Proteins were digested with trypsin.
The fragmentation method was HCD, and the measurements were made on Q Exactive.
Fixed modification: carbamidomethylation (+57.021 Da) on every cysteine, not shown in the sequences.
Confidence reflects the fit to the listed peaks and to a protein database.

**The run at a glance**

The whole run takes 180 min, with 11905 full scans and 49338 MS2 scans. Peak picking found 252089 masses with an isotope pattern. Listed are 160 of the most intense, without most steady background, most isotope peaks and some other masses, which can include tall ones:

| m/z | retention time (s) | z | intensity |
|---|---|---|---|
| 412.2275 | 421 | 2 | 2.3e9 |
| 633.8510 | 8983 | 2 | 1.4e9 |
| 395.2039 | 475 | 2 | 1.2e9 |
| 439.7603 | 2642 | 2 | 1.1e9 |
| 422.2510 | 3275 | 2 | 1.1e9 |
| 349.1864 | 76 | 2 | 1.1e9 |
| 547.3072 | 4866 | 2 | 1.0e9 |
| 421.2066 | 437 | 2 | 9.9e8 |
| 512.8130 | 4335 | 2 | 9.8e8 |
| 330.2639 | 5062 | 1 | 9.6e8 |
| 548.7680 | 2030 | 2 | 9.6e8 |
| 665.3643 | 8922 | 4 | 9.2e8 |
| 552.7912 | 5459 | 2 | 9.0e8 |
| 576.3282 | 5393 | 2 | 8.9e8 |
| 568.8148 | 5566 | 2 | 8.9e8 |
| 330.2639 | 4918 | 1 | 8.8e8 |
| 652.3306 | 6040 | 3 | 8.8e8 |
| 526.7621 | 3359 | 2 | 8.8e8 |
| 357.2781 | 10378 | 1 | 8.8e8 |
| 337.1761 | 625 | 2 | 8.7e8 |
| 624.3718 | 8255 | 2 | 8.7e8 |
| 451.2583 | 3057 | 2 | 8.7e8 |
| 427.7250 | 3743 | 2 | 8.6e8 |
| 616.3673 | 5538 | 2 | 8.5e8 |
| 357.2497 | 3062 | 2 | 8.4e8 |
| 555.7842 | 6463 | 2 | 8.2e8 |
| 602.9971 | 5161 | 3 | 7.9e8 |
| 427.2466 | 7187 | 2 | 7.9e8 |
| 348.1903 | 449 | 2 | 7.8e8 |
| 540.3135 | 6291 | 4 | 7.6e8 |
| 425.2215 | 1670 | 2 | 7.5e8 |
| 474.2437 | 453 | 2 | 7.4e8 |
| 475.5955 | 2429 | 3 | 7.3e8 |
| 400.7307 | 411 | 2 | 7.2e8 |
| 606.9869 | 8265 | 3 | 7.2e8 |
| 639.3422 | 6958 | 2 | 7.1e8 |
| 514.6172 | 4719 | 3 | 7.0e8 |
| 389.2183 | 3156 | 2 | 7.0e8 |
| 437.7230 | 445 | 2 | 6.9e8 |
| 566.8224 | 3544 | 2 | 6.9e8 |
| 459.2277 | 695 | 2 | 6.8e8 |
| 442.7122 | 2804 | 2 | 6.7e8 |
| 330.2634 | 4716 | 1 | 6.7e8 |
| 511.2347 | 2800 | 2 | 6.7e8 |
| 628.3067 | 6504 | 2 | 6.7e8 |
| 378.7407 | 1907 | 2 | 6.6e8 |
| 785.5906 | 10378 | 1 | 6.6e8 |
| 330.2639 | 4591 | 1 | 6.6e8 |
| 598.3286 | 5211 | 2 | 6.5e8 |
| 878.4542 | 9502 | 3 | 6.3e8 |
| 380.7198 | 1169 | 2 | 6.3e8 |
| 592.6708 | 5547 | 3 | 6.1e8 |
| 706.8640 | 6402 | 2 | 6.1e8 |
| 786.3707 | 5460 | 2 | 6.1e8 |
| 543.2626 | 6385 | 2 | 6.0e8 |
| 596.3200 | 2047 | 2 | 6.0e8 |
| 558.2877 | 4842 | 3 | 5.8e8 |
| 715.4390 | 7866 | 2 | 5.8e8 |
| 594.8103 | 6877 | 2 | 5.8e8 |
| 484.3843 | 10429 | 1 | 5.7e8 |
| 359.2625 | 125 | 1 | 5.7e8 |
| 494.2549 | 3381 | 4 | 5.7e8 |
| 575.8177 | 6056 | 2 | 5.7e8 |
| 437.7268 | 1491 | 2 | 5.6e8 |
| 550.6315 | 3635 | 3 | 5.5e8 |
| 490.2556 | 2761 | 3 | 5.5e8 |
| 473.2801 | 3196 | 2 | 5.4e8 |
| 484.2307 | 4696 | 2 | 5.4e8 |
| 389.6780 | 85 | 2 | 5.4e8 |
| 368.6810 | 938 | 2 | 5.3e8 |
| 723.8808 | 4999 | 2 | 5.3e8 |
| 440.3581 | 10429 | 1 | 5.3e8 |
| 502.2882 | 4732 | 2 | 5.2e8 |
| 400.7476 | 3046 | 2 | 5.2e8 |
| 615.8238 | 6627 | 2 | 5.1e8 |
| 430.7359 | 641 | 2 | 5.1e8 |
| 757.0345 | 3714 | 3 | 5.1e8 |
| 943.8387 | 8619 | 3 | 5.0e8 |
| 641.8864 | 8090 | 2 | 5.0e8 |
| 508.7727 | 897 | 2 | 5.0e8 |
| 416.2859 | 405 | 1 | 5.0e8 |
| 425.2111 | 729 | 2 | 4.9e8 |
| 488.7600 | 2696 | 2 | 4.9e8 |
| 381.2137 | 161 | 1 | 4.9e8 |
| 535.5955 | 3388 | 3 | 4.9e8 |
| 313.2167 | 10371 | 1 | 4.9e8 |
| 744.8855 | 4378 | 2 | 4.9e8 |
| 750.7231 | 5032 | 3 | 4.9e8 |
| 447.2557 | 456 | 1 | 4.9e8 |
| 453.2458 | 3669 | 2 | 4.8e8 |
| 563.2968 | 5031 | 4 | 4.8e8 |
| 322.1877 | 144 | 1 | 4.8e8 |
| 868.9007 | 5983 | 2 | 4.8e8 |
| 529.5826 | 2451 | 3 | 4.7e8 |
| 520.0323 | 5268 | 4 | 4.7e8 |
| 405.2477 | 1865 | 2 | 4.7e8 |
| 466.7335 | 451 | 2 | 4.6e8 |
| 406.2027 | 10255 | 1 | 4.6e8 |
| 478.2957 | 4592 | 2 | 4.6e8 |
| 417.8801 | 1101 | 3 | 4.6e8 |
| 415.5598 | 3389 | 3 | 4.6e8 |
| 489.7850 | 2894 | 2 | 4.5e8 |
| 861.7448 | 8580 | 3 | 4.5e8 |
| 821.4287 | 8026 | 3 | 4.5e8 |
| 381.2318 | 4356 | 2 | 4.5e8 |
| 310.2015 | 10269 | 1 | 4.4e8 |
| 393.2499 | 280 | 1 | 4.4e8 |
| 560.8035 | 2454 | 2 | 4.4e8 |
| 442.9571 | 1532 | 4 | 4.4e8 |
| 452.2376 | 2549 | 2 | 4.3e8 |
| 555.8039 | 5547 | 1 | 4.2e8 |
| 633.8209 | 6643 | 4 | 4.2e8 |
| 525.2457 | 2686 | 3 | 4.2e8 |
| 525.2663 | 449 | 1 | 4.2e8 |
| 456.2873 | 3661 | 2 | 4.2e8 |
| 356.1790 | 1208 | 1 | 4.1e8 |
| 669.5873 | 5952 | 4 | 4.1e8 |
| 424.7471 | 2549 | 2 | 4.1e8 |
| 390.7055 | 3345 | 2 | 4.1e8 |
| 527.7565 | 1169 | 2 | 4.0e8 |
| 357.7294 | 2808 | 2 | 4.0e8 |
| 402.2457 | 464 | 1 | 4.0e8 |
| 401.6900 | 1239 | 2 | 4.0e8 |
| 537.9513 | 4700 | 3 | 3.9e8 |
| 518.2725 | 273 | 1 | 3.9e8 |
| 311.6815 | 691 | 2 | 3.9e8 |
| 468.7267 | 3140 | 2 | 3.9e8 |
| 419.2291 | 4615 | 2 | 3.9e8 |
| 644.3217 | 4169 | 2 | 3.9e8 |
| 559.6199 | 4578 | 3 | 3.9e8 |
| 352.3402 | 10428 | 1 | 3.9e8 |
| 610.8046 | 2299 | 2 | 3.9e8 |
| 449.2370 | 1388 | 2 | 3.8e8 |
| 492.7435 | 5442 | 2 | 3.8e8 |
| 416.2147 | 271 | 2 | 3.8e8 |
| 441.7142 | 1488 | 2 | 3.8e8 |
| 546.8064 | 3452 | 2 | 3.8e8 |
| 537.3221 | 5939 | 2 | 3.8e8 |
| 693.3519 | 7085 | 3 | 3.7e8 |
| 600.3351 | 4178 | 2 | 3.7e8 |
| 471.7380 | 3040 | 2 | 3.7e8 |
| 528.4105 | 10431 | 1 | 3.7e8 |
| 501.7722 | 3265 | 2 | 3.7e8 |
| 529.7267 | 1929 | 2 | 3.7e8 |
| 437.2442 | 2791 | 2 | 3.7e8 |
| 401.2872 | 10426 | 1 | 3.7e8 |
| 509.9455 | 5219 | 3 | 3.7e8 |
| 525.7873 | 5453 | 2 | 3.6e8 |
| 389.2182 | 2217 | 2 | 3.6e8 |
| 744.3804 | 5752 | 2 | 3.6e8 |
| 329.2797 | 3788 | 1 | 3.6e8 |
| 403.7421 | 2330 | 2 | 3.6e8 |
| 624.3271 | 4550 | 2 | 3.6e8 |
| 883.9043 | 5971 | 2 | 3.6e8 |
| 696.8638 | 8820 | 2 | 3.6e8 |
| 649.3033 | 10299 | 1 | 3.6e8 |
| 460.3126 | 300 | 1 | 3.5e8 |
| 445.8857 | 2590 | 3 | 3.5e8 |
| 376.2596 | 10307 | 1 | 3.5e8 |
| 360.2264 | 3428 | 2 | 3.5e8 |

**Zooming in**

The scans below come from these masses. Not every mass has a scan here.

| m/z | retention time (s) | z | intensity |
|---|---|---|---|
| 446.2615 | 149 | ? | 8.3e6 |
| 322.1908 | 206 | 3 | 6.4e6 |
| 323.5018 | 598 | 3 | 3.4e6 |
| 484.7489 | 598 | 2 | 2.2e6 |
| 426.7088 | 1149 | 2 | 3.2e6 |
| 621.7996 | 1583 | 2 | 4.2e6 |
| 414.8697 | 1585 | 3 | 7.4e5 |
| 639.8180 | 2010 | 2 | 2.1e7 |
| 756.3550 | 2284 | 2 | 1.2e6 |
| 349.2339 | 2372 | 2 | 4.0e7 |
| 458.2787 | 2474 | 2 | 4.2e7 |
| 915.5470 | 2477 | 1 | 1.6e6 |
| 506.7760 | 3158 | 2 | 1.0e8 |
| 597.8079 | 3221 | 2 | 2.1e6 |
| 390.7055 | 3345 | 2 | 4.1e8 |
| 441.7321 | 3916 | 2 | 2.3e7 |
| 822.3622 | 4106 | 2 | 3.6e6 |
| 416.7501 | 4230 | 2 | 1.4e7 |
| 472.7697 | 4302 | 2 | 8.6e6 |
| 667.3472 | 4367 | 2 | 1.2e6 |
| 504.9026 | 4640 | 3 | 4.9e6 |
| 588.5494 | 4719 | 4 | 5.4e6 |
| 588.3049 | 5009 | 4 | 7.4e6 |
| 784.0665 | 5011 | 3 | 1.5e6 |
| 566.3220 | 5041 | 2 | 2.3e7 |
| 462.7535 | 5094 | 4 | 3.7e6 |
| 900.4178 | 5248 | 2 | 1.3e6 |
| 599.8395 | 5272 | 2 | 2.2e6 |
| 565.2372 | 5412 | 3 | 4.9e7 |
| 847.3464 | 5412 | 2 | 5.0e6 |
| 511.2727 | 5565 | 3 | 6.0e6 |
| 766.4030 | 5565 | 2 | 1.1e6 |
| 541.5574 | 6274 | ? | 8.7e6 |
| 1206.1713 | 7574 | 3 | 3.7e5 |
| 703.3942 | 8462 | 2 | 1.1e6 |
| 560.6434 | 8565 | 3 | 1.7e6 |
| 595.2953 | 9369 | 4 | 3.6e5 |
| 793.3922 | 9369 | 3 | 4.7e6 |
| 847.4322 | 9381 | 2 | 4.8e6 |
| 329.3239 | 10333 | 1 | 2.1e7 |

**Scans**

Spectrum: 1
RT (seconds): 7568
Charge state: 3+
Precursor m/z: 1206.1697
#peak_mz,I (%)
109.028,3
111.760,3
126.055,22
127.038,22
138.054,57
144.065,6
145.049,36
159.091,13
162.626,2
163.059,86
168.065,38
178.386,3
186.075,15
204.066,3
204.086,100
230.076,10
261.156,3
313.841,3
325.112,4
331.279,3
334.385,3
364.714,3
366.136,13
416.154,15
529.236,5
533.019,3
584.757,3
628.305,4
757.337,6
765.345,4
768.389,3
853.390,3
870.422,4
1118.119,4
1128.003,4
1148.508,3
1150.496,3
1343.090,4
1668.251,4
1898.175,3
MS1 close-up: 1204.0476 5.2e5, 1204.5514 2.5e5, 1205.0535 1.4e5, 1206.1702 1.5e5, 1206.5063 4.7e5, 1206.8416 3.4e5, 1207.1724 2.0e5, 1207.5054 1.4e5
Interpretation: no confident match

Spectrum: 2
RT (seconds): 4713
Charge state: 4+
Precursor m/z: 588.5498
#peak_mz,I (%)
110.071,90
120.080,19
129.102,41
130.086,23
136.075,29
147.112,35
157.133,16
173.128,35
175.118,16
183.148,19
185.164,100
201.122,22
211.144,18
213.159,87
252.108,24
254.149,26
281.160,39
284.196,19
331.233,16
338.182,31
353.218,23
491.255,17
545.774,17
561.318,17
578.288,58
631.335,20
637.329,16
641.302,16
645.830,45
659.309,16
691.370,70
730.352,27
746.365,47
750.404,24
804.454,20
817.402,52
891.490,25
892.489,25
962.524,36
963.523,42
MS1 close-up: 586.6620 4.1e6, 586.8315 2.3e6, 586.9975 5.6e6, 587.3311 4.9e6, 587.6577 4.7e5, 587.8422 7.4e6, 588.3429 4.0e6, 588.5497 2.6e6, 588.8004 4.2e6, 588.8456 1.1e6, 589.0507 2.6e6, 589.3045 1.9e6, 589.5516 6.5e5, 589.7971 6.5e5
Interpretation: VTHYSAAPIVHNMIAN(deam)GNEALK
Conf.: 0.90
What each peak is:
- immonium H, 110.071
- y1-H2O, 129.102
- y1-NH3, 130.086
- immonium Y, 136.075
- y1, 147.112
- a2, 173.128
- b2, 201.122
- y3, 331.233
- b3, 338.182
- int(AAPI), 353.218
- y6, 631.335
- b6-H2O, 641.302
- b12++, 645.830
- b6, 659.309
- b7, 730.352
- y7, 746.365
- y8, 817.402

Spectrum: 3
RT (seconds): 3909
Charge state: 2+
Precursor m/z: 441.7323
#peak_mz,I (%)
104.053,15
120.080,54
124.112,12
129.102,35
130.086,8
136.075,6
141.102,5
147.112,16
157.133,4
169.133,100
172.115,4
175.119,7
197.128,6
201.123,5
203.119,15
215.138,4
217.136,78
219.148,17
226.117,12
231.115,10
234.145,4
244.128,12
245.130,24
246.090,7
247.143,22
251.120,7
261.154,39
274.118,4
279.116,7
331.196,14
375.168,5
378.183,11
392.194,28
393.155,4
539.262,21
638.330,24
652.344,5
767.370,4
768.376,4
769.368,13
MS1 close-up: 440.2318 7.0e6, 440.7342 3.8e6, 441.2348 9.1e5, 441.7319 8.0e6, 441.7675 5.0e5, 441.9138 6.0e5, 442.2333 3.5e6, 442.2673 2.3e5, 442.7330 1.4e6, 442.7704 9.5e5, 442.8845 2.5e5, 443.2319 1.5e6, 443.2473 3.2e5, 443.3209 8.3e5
Interpretation: IMVFMNK
Conf.: 0.99
What each peak is:
- immonium M, 104.053
- immonium F, 120.080
- y1-H2O, 129.102
- y1-NH3, 130.086
- y1, 147.112
- int(MV-CO), 203.119
- a2, 217.136
- int(VF-CO), 219.148
- int(MV), 231.115
- y2-NH3, 244.128
- b2, 245.130
- int(MN), 246.090
- int(VF), 247.143
- int(FM-CO), 251.120
- y2, 261.154
- int(FM), 279.116
- y3-NH3, 375.168
- int(MVF), 378.183
- y3, 392.194
- int(FMN), 393.155
- y4, 539.262
- y5, 638.330
- y6, 769.368

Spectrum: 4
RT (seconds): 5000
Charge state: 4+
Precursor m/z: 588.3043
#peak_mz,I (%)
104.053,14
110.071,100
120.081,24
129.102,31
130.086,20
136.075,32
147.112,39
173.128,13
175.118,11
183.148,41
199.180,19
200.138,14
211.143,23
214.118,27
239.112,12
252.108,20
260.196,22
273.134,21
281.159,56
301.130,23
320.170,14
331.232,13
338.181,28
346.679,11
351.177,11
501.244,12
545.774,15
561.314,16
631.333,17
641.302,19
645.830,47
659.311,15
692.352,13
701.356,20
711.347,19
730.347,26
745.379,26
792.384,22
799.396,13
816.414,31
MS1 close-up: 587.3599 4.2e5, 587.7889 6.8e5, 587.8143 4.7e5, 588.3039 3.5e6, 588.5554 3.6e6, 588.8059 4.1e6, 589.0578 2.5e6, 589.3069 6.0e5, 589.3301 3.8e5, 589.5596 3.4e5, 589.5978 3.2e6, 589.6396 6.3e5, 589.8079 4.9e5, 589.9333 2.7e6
Relative to scan 2, this peptide measures about 0.98 Da lighter. Shared peaks include scan 2's b3, b6, b7, b12++, y1, y3 and y6. Shifted by that mass: scan 2's y7 to 745.379, y8 to 816.414.
Interpretation: VTHYSAAPIVHNMIANGNEALK
Conf.: 0.99
What each peak is:
- immonium M, 104.053
- immonium H, 110.071
- y1-H2O, 129.102
- y1-NH3, 130.086
- immonium Y, 136.075
- y1, 147.112
- a2, 173.128
- int(PI-CO), 183.148
- int(PI), 211.143
- int(TH), 239.112
- int(HN), 252.108
- y2, 260.196
- int(HY-CO), 273.134
- int(HY), 301.130
- b3-H2O, 320.170
- y3, 331.232
- b3, 338.181
- int(VHN), 351.177
- b4, 501.244
- int(PIVHN), 561.314
- y6, 631.333
- b6-H2O, 641.302
- b12++, 645.830
- b6, 659.311
- int(PIVHNM), 692.352
- b13++, 711.347
- b7, 730.347
- y7, 745.379
- y8-NH3, 799.396
- y8, 816.414

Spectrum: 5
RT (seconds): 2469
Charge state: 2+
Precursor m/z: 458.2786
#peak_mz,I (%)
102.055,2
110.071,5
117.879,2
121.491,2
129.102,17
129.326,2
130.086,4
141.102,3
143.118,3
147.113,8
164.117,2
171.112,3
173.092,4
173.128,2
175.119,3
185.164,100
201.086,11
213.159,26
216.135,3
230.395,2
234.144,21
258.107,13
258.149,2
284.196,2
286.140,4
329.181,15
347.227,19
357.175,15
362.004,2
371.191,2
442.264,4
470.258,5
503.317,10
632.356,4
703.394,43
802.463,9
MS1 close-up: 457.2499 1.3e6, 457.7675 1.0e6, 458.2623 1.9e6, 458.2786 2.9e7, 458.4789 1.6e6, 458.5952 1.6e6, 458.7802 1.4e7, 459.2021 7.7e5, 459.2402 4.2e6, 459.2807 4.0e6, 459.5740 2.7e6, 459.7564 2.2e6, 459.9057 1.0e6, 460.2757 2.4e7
Interpretation: LVAEGVISK
Conf.: 0.99
What each peak is:
- immonium E, 102.055
- y1-H2O, 129.102
- y1-NH3, 130.086
- int(VA-CO), 143.118
- y1, 147.113
- int(VA), 171.112
- int(AE-CO), 173.092
- a2, 185.164
- int(AE), 201.086
- b2, 213.159
- y2-H2O, 216.135
- y2, 234.144
- int(AEG), 258.107
- b3, 284.196
- int(EGV), 286.140
- y3, 347.227
- int(VAEG), 357.175
- a5, 442.264
- b5, 470.258
- y5, 503.317
- y6, 632.356
- y7, 703.394
- y8, 802.463

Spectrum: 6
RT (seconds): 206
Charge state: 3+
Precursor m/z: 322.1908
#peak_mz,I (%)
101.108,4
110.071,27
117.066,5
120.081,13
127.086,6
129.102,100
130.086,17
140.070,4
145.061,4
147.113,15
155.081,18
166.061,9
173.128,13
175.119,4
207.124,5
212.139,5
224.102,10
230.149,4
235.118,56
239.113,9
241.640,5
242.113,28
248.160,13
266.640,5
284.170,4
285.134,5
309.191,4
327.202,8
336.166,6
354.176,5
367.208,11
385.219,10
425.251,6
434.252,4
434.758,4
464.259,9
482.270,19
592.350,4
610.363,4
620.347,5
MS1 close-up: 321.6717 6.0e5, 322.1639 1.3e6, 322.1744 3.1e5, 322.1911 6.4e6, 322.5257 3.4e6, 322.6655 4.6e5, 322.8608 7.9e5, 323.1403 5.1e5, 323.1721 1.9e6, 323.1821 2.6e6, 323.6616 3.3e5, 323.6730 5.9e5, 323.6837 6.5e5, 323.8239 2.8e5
Interpretation: PGSIKPHTK
Conf.: 0.99
What each peak is:
- immonium K, 101.108
- immonium H, 110.071
- int(GS-CO), 117.066
- a2, 127.086
- y1-H2O, 129.102
- y1-NH3, 130.086
- int(GS), 145.061
- y1, 147.113
- b2, 155.081
- int(PH-CO), 207.124
- b3-H2O, 224.102
- y2-H2O, 230.149
- int(PH), 235.118
- int(HT), 239.113
- y4++, 241.640
- b3, 242.113
- y2, 248.160
- int(PHT), 336.166
- y3-H2O, 367.208
- y3, 385.219
- y8-H2O++, 425.251
- y8++, 434.252
- y8++ iso1, 434.758
- y4-H2O, 464.259
- y4, 482.270
- y5-H2O, 592.350
- y5, 610.363

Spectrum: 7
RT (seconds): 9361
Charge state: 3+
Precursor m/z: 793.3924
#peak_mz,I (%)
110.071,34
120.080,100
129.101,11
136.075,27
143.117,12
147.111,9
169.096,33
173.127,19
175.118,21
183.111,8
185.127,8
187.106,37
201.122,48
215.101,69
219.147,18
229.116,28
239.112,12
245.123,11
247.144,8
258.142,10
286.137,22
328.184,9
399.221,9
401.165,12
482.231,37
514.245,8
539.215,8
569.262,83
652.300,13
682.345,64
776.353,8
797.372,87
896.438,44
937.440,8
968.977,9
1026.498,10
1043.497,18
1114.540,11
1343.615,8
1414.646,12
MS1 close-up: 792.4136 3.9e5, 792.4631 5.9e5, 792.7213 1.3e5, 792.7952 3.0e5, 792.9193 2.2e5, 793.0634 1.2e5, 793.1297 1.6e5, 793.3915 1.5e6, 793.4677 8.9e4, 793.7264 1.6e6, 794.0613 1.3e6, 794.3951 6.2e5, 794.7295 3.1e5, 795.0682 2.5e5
Interpretation: VDLDGIITHANDAFVDISGYSR
Conf.: 0.99
What each peak is:
- immonium H, 110.071
- immonium F, 120.080
- immonium Y, 136.075
- int(IS-CO), 173.127
- y1, 175.118
- int(IS-H2O), 183.111
- a2, 187.106
- int(IS), 201.122
- b2, 215.101
- int(FV-CO), 219.147
- int(DL), 229.116
- int(TH), 239.112
- y2-NH3, 245.123
- int(FV), 247.144
- int(ISG), 258.142
- int(LDG), 286.137
- b3, 328.184
- int(LDGI), 399.221
- int(DLDG), 401.165
- y4, 482.231
- y5, 569.262
- y6, 682.345
- y14++, 776.353
- y7, 797.372
- y8, 896.438
- y9, 1043.497
- y10, 1114.540
- y12, 1343.615
- y13, 1414.646

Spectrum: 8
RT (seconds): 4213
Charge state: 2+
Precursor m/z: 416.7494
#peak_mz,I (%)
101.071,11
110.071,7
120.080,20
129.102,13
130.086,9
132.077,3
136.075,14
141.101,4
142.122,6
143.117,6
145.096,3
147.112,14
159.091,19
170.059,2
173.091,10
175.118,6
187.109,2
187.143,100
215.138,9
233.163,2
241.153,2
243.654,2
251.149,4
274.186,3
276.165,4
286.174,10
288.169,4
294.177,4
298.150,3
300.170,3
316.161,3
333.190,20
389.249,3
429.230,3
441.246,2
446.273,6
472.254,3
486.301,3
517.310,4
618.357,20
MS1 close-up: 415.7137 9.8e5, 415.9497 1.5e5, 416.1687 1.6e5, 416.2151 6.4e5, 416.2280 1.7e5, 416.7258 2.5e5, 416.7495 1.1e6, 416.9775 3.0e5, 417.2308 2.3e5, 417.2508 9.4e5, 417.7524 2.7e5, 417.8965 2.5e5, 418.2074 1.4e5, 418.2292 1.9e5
Interpretation: TITALWK
Conf.: 0.99
What each peak is:
- y1-H2O, 129.102
- y1-NH3, 130.086
- int(TA-CO), 145.096
- y1, 147.112
- immonium W, 159.091
- int(TA), 173.091
- a2, 187.143
- b2, 215.138
- int(ITA), 286.174
- int(LW), 300.170
- y2-NH3, 316.161
- y2, 333.190
- y3, 446.273
- int(TALW), 472.254
- y4, 517.310
- y5, 618.357

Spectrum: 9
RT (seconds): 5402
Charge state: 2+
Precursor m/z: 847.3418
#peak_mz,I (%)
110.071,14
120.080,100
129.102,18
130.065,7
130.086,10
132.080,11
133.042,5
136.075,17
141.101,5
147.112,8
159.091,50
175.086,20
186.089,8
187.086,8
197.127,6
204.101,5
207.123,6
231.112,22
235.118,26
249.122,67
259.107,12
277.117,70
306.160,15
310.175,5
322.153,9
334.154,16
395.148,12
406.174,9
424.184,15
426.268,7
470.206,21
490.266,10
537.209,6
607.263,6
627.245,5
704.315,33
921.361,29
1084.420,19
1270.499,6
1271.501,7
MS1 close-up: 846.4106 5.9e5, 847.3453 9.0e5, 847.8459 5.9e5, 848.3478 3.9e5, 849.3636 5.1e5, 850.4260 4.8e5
Interpretation: EFFWYGCPHCYK
Conf.: 0.90
What each peak is:
- immonium H, 110.071
- immonium F, 120.080
- y1-H2O, 129.102
- y1-NH3, 130.086
- immonium C(cam), 133.042
- immonium Y, 136.075
- y1, 147.112
- immonium W, 159.091
- int(PH-CO), 207.123
- int(PH), 235.118
- a2, 249.122
- b2-H2O, 259.107
- b2, 277.117
- int(FW-CO), 306.160
- y2, 310.175
- int(FW), 334.154
- int(CPH), 395.148
- b3-H2O, 406.174
- b3, 424.184
- y3, 470.206
- y4, 607.263
- y9-NH3++, 627.245
- y5, 704.315
- y7, 921.361
- y8, 1084.420
- y9, 1270.499
- y9 iso1, 1271.501

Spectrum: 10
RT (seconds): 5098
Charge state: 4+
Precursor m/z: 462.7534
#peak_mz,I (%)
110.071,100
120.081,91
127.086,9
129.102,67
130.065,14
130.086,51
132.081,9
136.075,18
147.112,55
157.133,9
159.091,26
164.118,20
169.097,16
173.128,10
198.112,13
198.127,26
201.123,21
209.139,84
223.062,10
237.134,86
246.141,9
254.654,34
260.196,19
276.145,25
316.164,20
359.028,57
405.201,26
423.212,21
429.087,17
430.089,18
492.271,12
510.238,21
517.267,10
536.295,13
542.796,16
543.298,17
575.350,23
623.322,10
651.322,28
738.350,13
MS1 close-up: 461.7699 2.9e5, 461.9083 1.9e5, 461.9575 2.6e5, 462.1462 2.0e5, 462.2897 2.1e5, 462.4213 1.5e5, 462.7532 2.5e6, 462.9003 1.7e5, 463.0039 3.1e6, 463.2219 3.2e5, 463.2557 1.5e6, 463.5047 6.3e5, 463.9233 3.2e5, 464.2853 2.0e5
Interpretation: HVWLDITHRDPAFIK
Conf.: 0.99
What each peak is:
- immonium H, 110.071
- immonium F, 120.081
- y1-H2O, 129.102
- y1-NH3, 130.086
- y1, 147.112
- immonium W, 159.091
- int(PA), 169.097
- a2, 209.139
- b2, 237.134
- y2, 260.196
- int(PAF), 316.164
- b3-H2O, 405.201
- b3, 423.212
- y8++, 492.271
- int(THRD), 510.238
- b4, 536.295
- y9++, 542.796
- y9++ iso1, 543.298
- y5, 575.350
- b5, 651.322

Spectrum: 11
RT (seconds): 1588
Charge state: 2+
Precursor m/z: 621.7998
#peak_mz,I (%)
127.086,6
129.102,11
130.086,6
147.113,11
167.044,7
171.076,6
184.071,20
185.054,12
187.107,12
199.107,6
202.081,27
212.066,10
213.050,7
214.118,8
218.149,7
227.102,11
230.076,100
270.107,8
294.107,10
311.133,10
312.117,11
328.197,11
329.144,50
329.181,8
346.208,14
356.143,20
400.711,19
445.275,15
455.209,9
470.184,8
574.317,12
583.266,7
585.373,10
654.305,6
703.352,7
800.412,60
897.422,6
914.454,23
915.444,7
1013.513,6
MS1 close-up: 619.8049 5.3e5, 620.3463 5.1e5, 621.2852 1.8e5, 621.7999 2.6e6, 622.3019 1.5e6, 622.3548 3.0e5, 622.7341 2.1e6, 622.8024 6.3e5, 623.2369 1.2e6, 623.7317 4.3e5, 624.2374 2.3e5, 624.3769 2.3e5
Interpretation: NDVNPEEVQAK
Conf.: 0.99
What each peak is:
- y1-H2O, 129.102
- y1-NH3, 130.086
- y1, 147.113
- int(PE-CO), 199.107
- a2, 202.081
- b2-H2O, 212.066
- b2-NH3, 213.050
- int(VN), 214.118
- y2, 218.149
- int(PE), 227.102
- b2, 230.076
- b3-H2O, 311.133
- b3-NH3, 312.117
- y3-H2O, 328.197
- b3, 329.144
- y3-NH3, 329.181
- y3, 346.208
- int(PEE), 356.143
- y7++, 400.711
- y4, 445.275
- int(PEEV), 455.209
- int(NPEE), 470.184
- y5, 574.317
- int(PEEVQ), 583.266
- int(PEEVQA), 654.305
- y7, 800.412
- y8-NH3, 897.422
- y8, 914.454
- y9, 1013.513

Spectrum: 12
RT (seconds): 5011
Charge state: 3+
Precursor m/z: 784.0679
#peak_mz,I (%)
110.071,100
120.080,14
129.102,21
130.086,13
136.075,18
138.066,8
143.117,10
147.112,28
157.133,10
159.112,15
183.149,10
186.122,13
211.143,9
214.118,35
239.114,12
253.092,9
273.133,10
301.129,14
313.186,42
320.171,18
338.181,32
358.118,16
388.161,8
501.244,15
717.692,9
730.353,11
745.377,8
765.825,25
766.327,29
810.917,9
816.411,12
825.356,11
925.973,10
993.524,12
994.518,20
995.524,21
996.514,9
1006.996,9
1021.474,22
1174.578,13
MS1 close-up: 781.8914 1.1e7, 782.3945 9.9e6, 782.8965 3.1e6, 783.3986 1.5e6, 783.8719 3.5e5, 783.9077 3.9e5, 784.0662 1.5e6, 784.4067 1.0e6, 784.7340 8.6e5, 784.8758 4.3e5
Same neutral mass as scan 4, in a different charge state and at about the same time. Shared peaks include scan 4's b3, b4, b7, y1, y7 and y8.
Interpretation: VTHYSAAPIVHNMIANGNEALK
Conf.: 0.90
What each peak is:
- immonium H, 110.071
- y1-H2O, 129.102
- y1-NH3, 130.086
- immonium Y, 136.075
- y1, 147.112
- int(PI-CO), 183.149
- int(PI), 211.143
- int(TH), 239.114
- int(HY-CO), 273.133
- int(HY), 301.129
- b3-H2O, 320.171
- b3, 338.181
- int(HYS), 388.161
- b4, 501.244
- b7, 730.353
- y7, 745.377
- y15++, 810.917
- y8, 816.411
- y19++, 1006.996
- y11, 1174.578

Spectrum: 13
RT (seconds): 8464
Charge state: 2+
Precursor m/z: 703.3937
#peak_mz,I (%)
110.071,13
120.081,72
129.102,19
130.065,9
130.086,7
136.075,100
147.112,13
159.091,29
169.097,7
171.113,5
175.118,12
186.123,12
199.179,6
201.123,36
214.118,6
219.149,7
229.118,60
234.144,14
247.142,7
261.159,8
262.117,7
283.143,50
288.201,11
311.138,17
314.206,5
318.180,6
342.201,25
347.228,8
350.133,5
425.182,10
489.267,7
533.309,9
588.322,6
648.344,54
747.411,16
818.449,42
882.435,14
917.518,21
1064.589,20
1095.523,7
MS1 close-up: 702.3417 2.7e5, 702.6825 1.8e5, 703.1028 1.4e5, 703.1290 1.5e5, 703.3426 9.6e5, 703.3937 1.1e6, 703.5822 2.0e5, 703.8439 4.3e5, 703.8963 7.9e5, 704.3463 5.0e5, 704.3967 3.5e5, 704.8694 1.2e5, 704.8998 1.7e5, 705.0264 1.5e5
Interpretation: DLIFVAVPSAAFR
Conf.: 0.99
What each peak is:
- immonium F, 120.081
- int(VA), 171.113
- y1, 175.118
- a2, 201.123
- int(FV-CO), 219.149
- b2, 229.118
- int(FV), 247.142
- int(IF), 261.159
- a3, 314.206
- int(FVA), 318.180
- b3, 342.201
- b4, 489.267
- y6, 648.344
- y7, 747.411
- y8, 818.449
- y9, 917.518
- y10, 1064.589

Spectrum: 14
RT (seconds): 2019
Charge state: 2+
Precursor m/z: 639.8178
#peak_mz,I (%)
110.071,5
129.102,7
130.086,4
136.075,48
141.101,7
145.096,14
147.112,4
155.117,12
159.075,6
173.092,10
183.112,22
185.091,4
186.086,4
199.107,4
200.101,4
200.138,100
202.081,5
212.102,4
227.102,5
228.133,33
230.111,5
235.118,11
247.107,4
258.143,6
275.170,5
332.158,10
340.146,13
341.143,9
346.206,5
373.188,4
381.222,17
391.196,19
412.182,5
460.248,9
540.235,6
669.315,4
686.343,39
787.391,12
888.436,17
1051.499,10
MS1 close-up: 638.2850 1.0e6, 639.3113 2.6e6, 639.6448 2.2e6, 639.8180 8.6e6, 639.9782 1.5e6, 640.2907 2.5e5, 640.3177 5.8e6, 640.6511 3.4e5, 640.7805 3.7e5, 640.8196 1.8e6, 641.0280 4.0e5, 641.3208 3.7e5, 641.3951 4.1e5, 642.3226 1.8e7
Interpretation: NLYTTPENAQK
Conf.: 0.99
What each peak is:
- y1-H2O, 129.102
- y1-NH3, 130.086
- immonium Y, 136.075
- y1, 147.112
- int(NA), 186.086
- int(TP), 199.107
- int(AQ), 200.101
- a2, 200.138
- int(PE), 227.102
- b2, 228.133
- y2-NH3, 258.143
- y2, 275.170
- int(PEN), 341.143
- y3, 346.206
- b3-H2O, 373.188
- b3, 391.196
- int(PENA), 412.182
- y4, 460.248
- int(PENAQ), 540.235
- y6-NH3, 669.315
- y6, 686.343
- y7, 787.391
- y8, 888.436
- y9, 1051.499

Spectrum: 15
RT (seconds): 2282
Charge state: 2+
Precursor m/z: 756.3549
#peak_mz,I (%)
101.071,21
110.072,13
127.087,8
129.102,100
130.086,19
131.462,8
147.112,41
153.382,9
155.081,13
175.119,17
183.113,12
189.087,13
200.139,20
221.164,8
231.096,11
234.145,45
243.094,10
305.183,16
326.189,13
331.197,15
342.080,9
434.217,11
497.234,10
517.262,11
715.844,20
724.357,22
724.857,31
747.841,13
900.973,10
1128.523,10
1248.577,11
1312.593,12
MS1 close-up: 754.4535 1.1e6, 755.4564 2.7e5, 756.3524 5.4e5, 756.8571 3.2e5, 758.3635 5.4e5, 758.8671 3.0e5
Interpretation: KATEQELM(ox)MEASK
Conf.: 0.50
Could also be: KATEQELMM(ox)EASK 0.35
What each peak is, taking the likeliest candidate:
- immonium Q, 101.071
- y1-H2O, 129.102
- y1-NH3, 130.086
- y1, 147.112
- b2-NH3, 183.113
- b2, 200.139
- y2, 234.145
- y3, 305.183
- y4, 434.217
- prec-CH4SO++, 724.357
- prec-CH4SO++ iso1, 724.857
- prec-NH3++, 747.841
- y11-CH4SO, 1248.577
- y11, 1312.593

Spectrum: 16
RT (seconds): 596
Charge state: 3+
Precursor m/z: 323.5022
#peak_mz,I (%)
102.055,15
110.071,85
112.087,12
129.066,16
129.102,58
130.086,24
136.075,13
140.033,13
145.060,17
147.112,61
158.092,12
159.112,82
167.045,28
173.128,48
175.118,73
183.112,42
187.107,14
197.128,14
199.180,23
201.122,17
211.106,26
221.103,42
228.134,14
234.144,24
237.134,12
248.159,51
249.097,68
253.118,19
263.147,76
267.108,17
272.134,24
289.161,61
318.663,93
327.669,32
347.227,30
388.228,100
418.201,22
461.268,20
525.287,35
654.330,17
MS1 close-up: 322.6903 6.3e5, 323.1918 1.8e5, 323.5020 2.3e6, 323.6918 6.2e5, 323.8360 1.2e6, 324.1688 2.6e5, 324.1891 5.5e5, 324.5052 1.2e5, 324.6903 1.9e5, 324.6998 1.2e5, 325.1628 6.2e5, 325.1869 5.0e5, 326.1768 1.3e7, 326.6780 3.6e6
Interpretation: NSLEHVNR
Conf.: 0.95
What each peak is:
- immonium E, 102.055
- immonium H, 110.071
- immonium R-NH3, 112.087
- y1-NH3, 158.092
- int(SL-CO), 173.128
- y1, 175.118
- int(SL-H2O), 183.112
- int(SL), 201.122
- int(HV), 237.134
- int(EH-H2O), 249.097
- y4++, 263.147
- int(EH), 267.108
- y2-NH3, 272.134
- y2, 289.161
- y5-H2O++, 318.663
- y5++, 327.669
- y3, 388.228
- y4, 525.287
- y5, 654.330

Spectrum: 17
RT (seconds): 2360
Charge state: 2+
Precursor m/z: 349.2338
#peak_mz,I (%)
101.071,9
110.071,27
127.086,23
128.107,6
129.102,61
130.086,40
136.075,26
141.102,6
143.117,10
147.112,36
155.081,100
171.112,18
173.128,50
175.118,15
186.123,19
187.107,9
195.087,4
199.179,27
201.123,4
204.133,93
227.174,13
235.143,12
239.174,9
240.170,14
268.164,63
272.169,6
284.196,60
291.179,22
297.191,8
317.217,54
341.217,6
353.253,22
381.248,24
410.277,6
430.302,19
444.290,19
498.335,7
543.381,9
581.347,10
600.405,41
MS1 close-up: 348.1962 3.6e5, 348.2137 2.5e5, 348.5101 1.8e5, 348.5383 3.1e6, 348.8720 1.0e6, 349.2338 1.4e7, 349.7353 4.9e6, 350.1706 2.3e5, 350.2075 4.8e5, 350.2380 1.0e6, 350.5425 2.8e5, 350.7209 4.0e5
Interpretation: PGIIIGK
Conf.: 0.99
What each peak is:
- a2, 127.086
- y1-H2O, 129.102
- y1-NH3, 130.086
- int(GI-CO), 143.117
- y1, 147.112
- b2, 155.081
- int(GI), 171.112
- y2-H2O, 186.123
- y2-NH3, 187.107
- int(II-CO), 199.179
- y2, 204.133
- int(II), 227.174
- a3, 240.170
- b3, 268.164
- int(GII), 284.196
- y3, 317.217
- a4, 353.253
- b4, 381.248
- y4, 430.302
- y5, 543.381
- y6, 600.405

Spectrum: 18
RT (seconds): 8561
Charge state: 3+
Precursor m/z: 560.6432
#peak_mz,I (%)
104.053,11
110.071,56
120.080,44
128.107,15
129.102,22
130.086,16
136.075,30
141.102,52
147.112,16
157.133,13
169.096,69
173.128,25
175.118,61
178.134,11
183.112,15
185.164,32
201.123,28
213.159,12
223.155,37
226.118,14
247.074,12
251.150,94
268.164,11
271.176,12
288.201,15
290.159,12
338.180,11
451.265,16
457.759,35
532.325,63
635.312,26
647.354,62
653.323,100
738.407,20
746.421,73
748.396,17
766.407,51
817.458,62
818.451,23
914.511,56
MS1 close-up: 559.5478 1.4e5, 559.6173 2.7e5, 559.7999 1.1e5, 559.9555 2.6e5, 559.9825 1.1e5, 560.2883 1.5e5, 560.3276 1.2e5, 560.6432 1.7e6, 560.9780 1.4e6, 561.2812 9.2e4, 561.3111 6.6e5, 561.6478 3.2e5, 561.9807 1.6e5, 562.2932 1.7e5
Interpretation: HLSLSDLPAVDMLIR
Conf.: 0.99
What each peak is:
- immonium M, 104.053
- immonium H, 110.071
- int(PA-CO), 141.102
- int(PA), 169.096
- int(LS-CO), 173.128
- y1, 175.118
- int(LS-H2O), 183.112
- int(LS), 201.123
- a2, 223.155
- int(DM), 247.074
- b2, 251.150
- int(PAV), 268.164
- y2-NH3, 271.176
- y2, 288.201
- b3, 338.180
- b4, 451.265
- y8++, 457.759
- y4, 532.325
- b6-H2O, 635.312
- y5, 647.354
- b6, 653.323
- a7, 738.407
- y6, 746.421
- b7-H2O, 748.396
- b7, 766.407
- y7, 817.458
- y8, 914.511

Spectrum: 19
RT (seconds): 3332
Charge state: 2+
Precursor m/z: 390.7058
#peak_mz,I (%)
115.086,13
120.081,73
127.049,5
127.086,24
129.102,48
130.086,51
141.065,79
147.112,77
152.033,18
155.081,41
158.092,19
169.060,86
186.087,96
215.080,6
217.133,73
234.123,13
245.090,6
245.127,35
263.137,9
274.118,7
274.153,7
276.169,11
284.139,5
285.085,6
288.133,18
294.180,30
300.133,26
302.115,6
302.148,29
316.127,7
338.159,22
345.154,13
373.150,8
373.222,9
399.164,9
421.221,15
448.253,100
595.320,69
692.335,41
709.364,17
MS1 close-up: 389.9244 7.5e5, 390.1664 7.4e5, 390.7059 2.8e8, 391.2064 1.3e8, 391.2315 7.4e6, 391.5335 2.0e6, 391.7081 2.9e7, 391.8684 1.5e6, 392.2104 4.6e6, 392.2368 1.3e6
Interpretation: ANFGPFK
Conf.: 0.99
What each peak is:
- immonium F, 120.081
- int(GP-CO), 127.086
- y1-H2O, 129.102
- y1-NH3, 130.086
- y1, 147.112
- int(GP), 155.081
- a2, 158.092
- b2-NH3, 169.060
- b2, 186.087
- int(PF-CO), 217.133
- int(PF), 245.127
- y2-H2O, 276.169
- y2, 294.180
- int(FGP), 302.148
- b3-NH3, 316.127
- b4-NH3, 373.150
- y3-H2O, 373.222
- y4, 448.253
- y5, 595.320
- y6-NH3, 692.335
- y6, 709.364

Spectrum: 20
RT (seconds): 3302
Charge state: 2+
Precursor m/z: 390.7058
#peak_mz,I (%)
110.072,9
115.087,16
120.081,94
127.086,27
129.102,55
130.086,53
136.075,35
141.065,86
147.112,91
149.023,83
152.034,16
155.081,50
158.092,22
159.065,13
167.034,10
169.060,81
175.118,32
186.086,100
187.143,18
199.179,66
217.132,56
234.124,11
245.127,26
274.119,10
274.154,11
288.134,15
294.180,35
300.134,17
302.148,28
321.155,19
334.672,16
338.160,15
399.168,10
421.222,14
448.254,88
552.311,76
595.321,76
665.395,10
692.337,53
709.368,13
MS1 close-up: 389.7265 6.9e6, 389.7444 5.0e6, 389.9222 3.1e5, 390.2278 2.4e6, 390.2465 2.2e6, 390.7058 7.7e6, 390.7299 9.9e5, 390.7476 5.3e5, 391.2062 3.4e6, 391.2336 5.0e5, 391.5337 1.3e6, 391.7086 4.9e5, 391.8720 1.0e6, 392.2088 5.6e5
Same precursor as scan 19. Shared peaks include scan 19's b2, y1, y2, y4, y5 and y6.
Interpretation: ANFGPFK
Conf.: 0.98
What each peak is:
- immonium F, 120.081
- int(GP-CO), 127.086
- y1-H2O, 129.102
- y1-NH3, 130.086
- y1, 147.112
- int(GP), 155.081
- a2, 158.092
- b2-NH3, 169.060
- b2, 186.086
- int(PF-CO), 217.132
- int(PF), 245.127
- y2, 294.180
- int(FGP), 302.148
- y4, 448.254
- y5, 595.321
- y6-NH3, 692.337
- y6, 709.368

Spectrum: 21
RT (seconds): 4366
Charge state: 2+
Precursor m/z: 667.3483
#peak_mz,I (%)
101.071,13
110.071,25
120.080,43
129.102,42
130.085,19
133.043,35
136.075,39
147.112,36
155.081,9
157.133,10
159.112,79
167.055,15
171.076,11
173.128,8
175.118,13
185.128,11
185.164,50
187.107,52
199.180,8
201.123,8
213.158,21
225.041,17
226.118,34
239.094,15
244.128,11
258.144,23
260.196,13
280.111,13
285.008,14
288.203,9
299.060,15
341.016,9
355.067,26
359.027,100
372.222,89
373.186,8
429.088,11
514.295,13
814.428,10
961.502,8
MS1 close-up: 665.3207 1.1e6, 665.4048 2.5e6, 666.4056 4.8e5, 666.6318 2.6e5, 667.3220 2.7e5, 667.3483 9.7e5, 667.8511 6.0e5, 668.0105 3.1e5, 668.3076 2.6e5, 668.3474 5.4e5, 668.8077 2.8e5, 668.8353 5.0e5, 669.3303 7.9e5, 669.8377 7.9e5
Interpretation: VLCFTNNIPQK
Conf.: 0.85
Could also be: something else 0.15
What each peak is:
- immonium Q, 101.071
- immonium F, 120.080
- y1-H2O, 129.102
- y1-NH3, 130.085
- immonium C(cam), 133.043
- y1, 147.112
- a2, 185.164
- b2, 213.158
- y2-NH3, 258.144
- y3, 372.222
- b3, 373.186
- y7, 814.428
- y8, 961.502

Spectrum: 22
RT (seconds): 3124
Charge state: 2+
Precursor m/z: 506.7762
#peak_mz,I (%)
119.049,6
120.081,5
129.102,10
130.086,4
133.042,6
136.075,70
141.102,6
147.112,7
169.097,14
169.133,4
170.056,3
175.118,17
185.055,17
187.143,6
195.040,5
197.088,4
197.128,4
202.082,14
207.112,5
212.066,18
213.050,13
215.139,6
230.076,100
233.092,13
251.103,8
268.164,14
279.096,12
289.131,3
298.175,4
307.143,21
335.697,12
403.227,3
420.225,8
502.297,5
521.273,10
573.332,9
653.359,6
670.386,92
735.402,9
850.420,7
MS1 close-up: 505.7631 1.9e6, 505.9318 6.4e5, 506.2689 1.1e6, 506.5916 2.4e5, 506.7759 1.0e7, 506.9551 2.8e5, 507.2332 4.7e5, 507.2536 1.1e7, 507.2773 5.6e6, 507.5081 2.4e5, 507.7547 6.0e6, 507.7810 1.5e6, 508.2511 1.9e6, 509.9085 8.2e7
Interpretation: DNIPAVVER
Conf.: 0.98
What each peak is:
- int(PA-CO), 141.102
- int(PA), 169.097
- y1, 175.118
- a2, 202.082
- b2-H2O, 212.066
- b2-NH3, 213.050
- b2, 230.076
- int(PAV), 268.164
- y6++, 335.697
- y3, 403.227
- y4, 502.297
- y5, 573.332
- y6-NH3, 653.359
- y6, 670.386

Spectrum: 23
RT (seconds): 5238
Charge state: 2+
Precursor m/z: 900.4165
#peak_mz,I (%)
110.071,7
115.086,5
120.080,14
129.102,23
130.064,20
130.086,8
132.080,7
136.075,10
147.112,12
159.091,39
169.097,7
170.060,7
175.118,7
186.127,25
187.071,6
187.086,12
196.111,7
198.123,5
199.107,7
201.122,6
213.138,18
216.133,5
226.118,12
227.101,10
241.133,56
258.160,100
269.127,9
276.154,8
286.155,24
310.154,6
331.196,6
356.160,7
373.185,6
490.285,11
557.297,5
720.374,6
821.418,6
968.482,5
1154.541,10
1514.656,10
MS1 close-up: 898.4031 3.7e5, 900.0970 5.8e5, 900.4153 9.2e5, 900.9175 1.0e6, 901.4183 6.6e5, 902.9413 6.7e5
Interpretation: WVSDGTGEFTTETIEK
Conf.: 0.99
What each peak is:
- immonium F, 120.080
- y1-H2O, 129.102
- y1-NH3, 130.086
- y1, 147.112
- immonium W, 159.091
- int(GE), 187.071
- a2, 258.160
- y2, 276.154
- b2, 286.155
- b3, 373.185
- y4, 490.285
- y6, 720.374
- y7, 821.418
- y8, 968.482
- y10, 1154.541
- y14, 1514.656

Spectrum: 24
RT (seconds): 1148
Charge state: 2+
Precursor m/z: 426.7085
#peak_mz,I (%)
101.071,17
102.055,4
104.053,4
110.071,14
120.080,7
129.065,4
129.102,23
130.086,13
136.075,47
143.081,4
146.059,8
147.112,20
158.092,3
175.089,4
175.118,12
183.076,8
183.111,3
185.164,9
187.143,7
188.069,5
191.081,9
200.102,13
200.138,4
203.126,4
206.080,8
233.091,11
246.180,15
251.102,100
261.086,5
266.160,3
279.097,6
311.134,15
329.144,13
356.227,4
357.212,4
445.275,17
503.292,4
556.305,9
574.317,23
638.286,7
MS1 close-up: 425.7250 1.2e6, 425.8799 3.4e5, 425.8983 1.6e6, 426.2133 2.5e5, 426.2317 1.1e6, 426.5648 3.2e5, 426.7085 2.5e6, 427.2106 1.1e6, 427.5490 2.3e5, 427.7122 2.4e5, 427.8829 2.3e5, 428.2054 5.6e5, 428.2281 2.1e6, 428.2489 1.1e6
Interpretation: DYEAQVK
Conf.: 0.95
What each peak is:
- immonium Q, 101.071
- immonium E, 102.055
- y1-H2O, 129.102
- y1-NH3, 130.086
- immonium Y, 136.075
- y1, 147.112
- int(AQ), 200.102
- y2, 246.180
- a2, 251.102
- b2-H2O, 261.086
- b2, 279.097
- int(EAQ-H2O), 311.134
- int(EAQ), 329.144
- y3-H2O, 356.227
- y3-NH3, 357.212
- y4, 445.275
- y5-H2O, 556.305
- y5, 574.317

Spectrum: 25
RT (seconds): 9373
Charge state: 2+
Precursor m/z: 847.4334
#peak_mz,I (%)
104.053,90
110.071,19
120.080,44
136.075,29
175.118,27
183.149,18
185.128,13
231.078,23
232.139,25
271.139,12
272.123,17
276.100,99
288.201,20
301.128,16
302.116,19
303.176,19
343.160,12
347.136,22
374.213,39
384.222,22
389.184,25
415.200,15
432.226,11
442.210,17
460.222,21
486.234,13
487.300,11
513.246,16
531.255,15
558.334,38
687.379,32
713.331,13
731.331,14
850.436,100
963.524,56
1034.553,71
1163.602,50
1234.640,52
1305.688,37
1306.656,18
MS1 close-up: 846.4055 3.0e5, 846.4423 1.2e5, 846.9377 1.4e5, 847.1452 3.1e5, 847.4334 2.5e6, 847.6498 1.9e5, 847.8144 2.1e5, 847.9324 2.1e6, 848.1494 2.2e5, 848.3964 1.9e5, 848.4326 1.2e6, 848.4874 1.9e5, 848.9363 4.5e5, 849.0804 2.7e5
Interpretation: not identified

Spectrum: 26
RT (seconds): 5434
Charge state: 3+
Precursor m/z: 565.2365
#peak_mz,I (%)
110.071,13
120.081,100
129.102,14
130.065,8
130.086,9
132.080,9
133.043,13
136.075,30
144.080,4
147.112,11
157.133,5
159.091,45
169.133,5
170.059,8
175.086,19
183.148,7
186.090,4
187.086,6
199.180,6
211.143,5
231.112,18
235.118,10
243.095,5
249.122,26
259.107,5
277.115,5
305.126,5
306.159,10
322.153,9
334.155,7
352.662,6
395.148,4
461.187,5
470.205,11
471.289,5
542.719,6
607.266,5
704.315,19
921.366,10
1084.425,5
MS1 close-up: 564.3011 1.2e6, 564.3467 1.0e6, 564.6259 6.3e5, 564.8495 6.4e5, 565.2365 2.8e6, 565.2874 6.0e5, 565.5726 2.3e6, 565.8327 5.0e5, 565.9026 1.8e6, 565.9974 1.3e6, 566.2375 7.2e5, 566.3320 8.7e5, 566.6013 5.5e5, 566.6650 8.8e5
Same neutral mass as scan 9, at another charge. Shared peaks include scan 9's b2, y1, y3, y4, y5, y7 and y8.
Interpretation: EFFWYGCPHCYK
Conf.: 0.99
What each peak is:
- immonium H, 110.071
- immonium F, 120.081
- y1-H2O, 129.102
- y1-NH3, 130.086
- immonium C(cam), 133.043
- immonium Y, 136.075
- y1, 147.112
- immonium W, 159.091
- int(PH), 235.118
- a2, 249.122
- b2-H2O, 259.107
- b2, 277.115
- int(FW-CO), 306.159
- int(FW), 334.155
- y5++, 352.662
- int(CPH), 395.148
- y7++, 461.187
- y3, 470.205
- y8++, 542.719
- y4, 607.266
- y5, 704.315
- y7, 921.366
- y8, 1084.425

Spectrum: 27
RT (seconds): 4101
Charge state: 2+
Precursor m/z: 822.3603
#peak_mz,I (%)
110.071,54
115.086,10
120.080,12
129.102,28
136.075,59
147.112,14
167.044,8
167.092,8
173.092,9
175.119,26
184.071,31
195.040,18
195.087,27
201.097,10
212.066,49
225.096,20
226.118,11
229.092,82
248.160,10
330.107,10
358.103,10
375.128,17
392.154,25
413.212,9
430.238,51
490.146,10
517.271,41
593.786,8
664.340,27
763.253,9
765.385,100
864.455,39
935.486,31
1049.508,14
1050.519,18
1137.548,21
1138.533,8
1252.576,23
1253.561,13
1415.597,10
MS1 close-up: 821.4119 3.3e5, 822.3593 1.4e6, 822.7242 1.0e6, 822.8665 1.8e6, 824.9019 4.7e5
Interpretation: NNYDSDAVTFSPTGR
Conf.: 0.90
What each peak is:
- immonium F, 120.080
- immonium Y, 136.075
- y1, 175.119
- a2, 201.097
- b2-NH3, 212.066
- b2, 229.092
- b3-NH3, 375.128
- b3, 392.154
- y4-NH3, 413.212
- y4, 430.238
- y5, 517.271
- y6, 664.340
- b7-NH3, 763.253
- y7, 765.385
- y8, 864.455
- y9, 935.486
- y10, 1050.519
- y11, 1137.548
- y12, 1252.576

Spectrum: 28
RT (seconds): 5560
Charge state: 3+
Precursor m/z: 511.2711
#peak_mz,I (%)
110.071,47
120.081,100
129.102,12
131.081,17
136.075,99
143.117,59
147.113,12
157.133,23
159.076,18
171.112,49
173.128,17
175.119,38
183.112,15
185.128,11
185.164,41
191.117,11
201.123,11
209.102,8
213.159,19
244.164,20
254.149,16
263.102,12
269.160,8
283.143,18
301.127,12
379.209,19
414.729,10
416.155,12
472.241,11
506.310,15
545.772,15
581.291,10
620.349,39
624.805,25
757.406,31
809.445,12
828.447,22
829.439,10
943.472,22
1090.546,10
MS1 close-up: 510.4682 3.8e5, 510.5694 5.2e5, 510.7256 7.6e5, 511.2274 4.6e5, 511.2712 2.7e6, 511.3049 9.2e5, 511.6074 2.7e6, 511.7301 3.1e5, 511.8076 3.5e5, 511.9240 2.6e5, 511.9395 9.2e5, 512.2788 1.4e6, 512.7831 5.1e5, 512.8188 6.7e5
Interpretation: VAISAFDAHNAFIR
Conf.: 0.99
What each peak is:
- immonium H, 110.071
- immonium F, 120.081
- int(SA-CO), 131.081
- a2, 143.117
- int(AI-CO), 157.133
- int(SA), 159.076
- b2, 171.112
- int(IS-CO), 173.128
- y1, 175.119
- int(IS-H2O), 183.112
- int(AI), 185.128
- int(IS), 201.123
- int(AH), 209.102
- int(FD), 263.102
- y6++, 379.209
- y7++, 414.729
- y8++, 472.241
- y4, 506.310
- y9++, 545.772
- y10++, 581.291
- y5, 620.349
- y11++, 624.805
- y6, 757.406
- y7, 828.447
- y8, 943.472
- y9, 1090.546

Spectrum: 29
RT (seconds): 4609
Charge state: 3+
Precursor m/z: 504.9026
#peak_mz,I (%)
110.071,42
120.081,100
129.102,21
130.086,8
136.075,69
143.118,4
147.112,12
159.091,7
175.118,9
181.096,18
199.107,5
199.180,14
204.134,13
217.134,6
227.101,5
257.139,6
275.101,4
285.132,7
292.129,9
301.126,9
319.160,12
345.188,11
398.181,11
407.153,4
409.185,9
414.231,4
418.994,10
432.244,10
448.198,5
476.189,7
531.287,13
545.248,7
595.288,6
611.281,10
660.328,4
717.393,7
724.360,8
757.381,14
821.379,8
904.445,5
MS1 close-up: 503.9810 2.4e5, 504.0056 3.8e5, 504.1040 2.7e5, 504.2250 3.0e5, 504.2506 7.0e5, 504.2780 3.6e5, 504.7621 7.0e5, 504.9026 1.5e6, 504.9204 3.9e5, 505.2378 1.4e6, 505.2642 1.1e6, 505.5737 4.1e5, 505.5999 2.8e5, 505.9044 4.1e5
Interpretation: FPYHFPESVSM(ox)R
Conf.: 0.90
What each peak is:
- immonium H, 110.071
- immonium F, 120.081
- immonium Y, 136.075
- y1, 175.118
- int(PE-CO), 199.107
- a2, 217.134
- int(PE), 227.101
- int(HF-CO), 257.139
- int(HF), 285.132
- int(YH), 301.126
- y3-CH4SO, 345.188
- int(PYH), 398.181
- y3, 409.185
- int(YHF), 448.198
- y5-CH4SO, 531.287
- b4, 545.248
- y5, 595.288
- y6-CH4SO, 660.328
- y7-CH4SO, 757.381
- y7, 821.379
- y8-CH4SO, 904.445

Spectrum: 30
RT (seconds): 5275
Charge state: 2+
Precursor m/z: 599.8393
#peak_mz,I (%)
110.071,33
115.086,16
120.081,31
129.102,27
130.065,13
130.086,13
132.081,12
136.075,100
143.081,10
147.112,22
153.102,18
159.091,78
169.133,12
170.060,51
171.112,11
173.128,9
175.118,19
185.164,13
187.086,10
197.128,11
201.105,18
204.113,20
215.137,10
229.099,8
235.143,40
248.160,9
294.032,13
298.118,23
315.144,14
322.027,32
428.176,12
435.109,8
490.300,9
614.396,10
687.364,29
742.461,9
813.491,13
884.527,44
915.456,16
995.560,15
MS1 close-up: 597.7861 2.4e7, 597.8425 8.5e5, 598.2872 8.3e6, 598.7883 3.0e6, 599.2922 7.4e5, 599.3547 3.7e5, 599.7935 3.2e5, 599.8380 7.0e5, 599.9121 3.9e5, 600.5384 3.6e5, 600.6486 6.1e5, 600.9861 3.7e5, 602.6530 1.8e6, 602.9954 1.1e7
Interpretation: WQAAQLLVNR
Conf.: 0.99
What each peak is:
- immonium W, 159.091
- y1, 175.118
- b2-NH3, 298.118
- b2, 315.144
- y5, 614.396
- y6, 742.461
- y7, 813.491
- y8, 884.527
- y9-NH3, 995.560

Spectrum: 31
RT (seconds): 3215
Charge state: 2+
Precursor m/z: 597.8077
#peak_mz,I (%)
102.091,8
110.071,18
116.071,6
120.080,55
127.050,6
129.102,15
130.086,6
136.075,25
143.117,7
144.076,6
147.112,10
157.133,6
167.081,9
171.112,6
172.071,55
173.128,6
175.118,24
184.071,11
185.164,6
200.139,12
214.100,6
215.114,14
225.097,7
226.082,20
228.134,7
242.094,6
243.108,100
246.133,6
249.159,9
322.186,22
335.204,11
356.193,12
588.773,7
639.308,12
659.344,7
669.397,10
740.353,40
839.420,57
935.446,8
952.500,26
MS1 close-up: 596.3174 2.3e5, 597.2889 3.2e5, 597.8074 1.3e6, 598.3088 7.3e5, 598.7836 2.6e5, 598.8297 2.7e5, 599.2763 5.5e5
Interpretation: NGAIVTSTEFR
Conf.: 0.99
What each peak is:
- immonium F, 120.080
- a2, 144.076
- b2, 172.071
- y1, 175.118
- a3, 215.114
- b3-H2O, 225.097
- b3-NH3, 226.082
- b3, 243.108
- y2, 322.186
- b4, 356.193
- y5, 639.308
- y6, 740.353
- y7, 839.420
- y8, 952.500

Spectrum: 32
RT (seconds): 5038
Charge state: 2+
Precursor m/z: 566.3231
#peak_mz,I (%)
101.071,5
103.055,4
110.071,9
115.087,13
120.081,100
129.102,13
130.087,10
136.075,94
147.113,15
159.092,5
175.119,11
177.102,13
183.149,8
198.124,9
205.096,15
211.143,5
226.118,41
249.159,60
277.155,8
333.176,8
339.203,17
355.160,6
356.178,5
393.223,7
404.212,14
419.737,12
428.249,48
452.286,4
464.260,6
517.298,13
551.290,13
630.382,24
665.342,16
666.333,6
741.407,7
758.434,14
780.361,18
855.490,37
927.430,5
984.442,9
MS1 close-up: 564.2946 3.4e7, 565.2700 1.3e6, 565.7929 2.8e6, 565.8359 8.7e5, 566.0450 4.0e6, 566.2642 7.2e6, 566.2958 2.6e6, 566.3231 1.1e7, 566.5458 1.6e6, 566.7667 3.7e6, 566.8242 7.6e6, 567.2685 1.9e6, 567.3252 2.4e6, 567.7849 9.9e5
Interpretation: YLPQLLAGEK
Conf.: 0.99
What each peak is:
- immonium Q, 101.071
- y1-H2O, 129.102
- y1-NH3, 130.087
- immonium Y, 136.075
- y1, 147.113
- int(LP-CO), 183.149
- int(PQ-CO), 198.124
- int(LP), 211.143
- int(PQ), 226.118
- a2, 249.159
- b2, 277.155
- y3, 333.176
- int(LPQ), 339.203
- y4, 404.212
- y8-NH3++, 419.737
- y8++, 428.249
- int(LPQL), 452.286
- y5, 517.298
- y6, 630.382
- y7-NH3, 741.407
- y7, 758.434
- y8, 855.490

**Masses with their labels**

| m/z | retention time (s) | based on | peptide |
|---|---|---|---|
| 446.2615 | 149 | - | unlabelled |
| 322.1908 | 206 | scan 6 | PGSIKPHTK |
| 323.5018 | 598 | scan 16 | NSLEHVNR |
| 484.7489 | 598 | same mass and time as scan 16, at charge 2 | NSLEHVNR |
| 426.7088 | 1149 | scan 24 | DYEAQVK |
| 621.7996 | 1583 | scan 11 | NDVNPEEVQAK |
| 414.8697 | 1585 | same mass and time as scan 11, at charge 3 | NDVNPEEVQAK |
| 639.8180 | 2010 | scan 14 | NLYTTPENAQK |
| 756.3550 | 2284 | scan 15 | KATEQELM(ox)MEASK (site uncertain) |
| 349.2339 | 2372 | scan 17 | PGIIIGK |
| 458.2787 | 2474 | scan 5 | LVAEGVISK |
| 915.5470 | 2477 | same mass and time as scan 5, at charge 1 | LVAEGVISK |
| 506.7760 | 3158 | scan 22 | DNIPAVVER |
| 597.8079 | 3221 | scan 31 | NGAIVTSTEFR |
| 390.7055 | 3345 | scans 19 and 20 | ANFGPFK |
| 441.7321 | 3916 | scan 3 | IMVFMNK |
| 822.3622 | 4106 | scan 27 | NNYDSDAVTFSPTGR |
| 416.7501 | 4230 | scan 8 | TITALWK |
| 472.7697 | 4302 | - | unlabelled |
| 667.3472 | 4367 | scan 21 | VLCFTNNIPQK |
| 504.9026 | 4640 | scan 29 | FPYHFPESVSM(ox)R |
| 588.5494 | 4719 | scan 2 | VTHYSAAPIVHNMIAN(deam)GNEALK |
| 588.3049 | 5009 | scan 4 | VTHYSAAPIVHNMIANGNEALK |
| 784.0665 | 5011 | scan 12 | VTHYSAAPIVHNMIANGNEALK |
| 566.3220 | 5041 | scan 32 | YLPQLLAGEK |
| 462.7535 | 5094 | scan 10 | HVWLDITHRDPAFIK |
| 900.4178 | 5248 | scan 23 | WVSDGTGEFTTETIEK |
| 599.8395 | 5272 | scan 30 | WQAAQLLVNR |
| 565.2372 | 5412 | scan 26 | EFFWYGCPHCYK |
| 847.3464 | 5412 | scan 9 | EFFWYGCPHCYK |
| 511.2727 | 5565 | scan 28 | VAISAFDAHNAFIR |
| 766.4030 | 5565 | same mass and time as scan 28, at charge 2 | VAISAFDAHNAFIR |
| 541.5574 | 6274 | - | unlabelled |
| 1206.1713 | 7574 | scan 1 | unlabelled |
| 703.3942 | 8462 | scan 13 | DLIFVAVPSAAFR |
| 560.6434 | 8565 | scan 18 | HLSLSDLPAVDMLIR |
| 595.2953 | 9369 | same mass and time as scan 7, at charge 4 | VDLDGIITHANDAFVDISGYSR |
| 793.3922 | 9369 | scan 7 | VDLDGIITHANDAFVDISGYSR |
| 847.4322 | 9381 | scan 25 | unlabelled |
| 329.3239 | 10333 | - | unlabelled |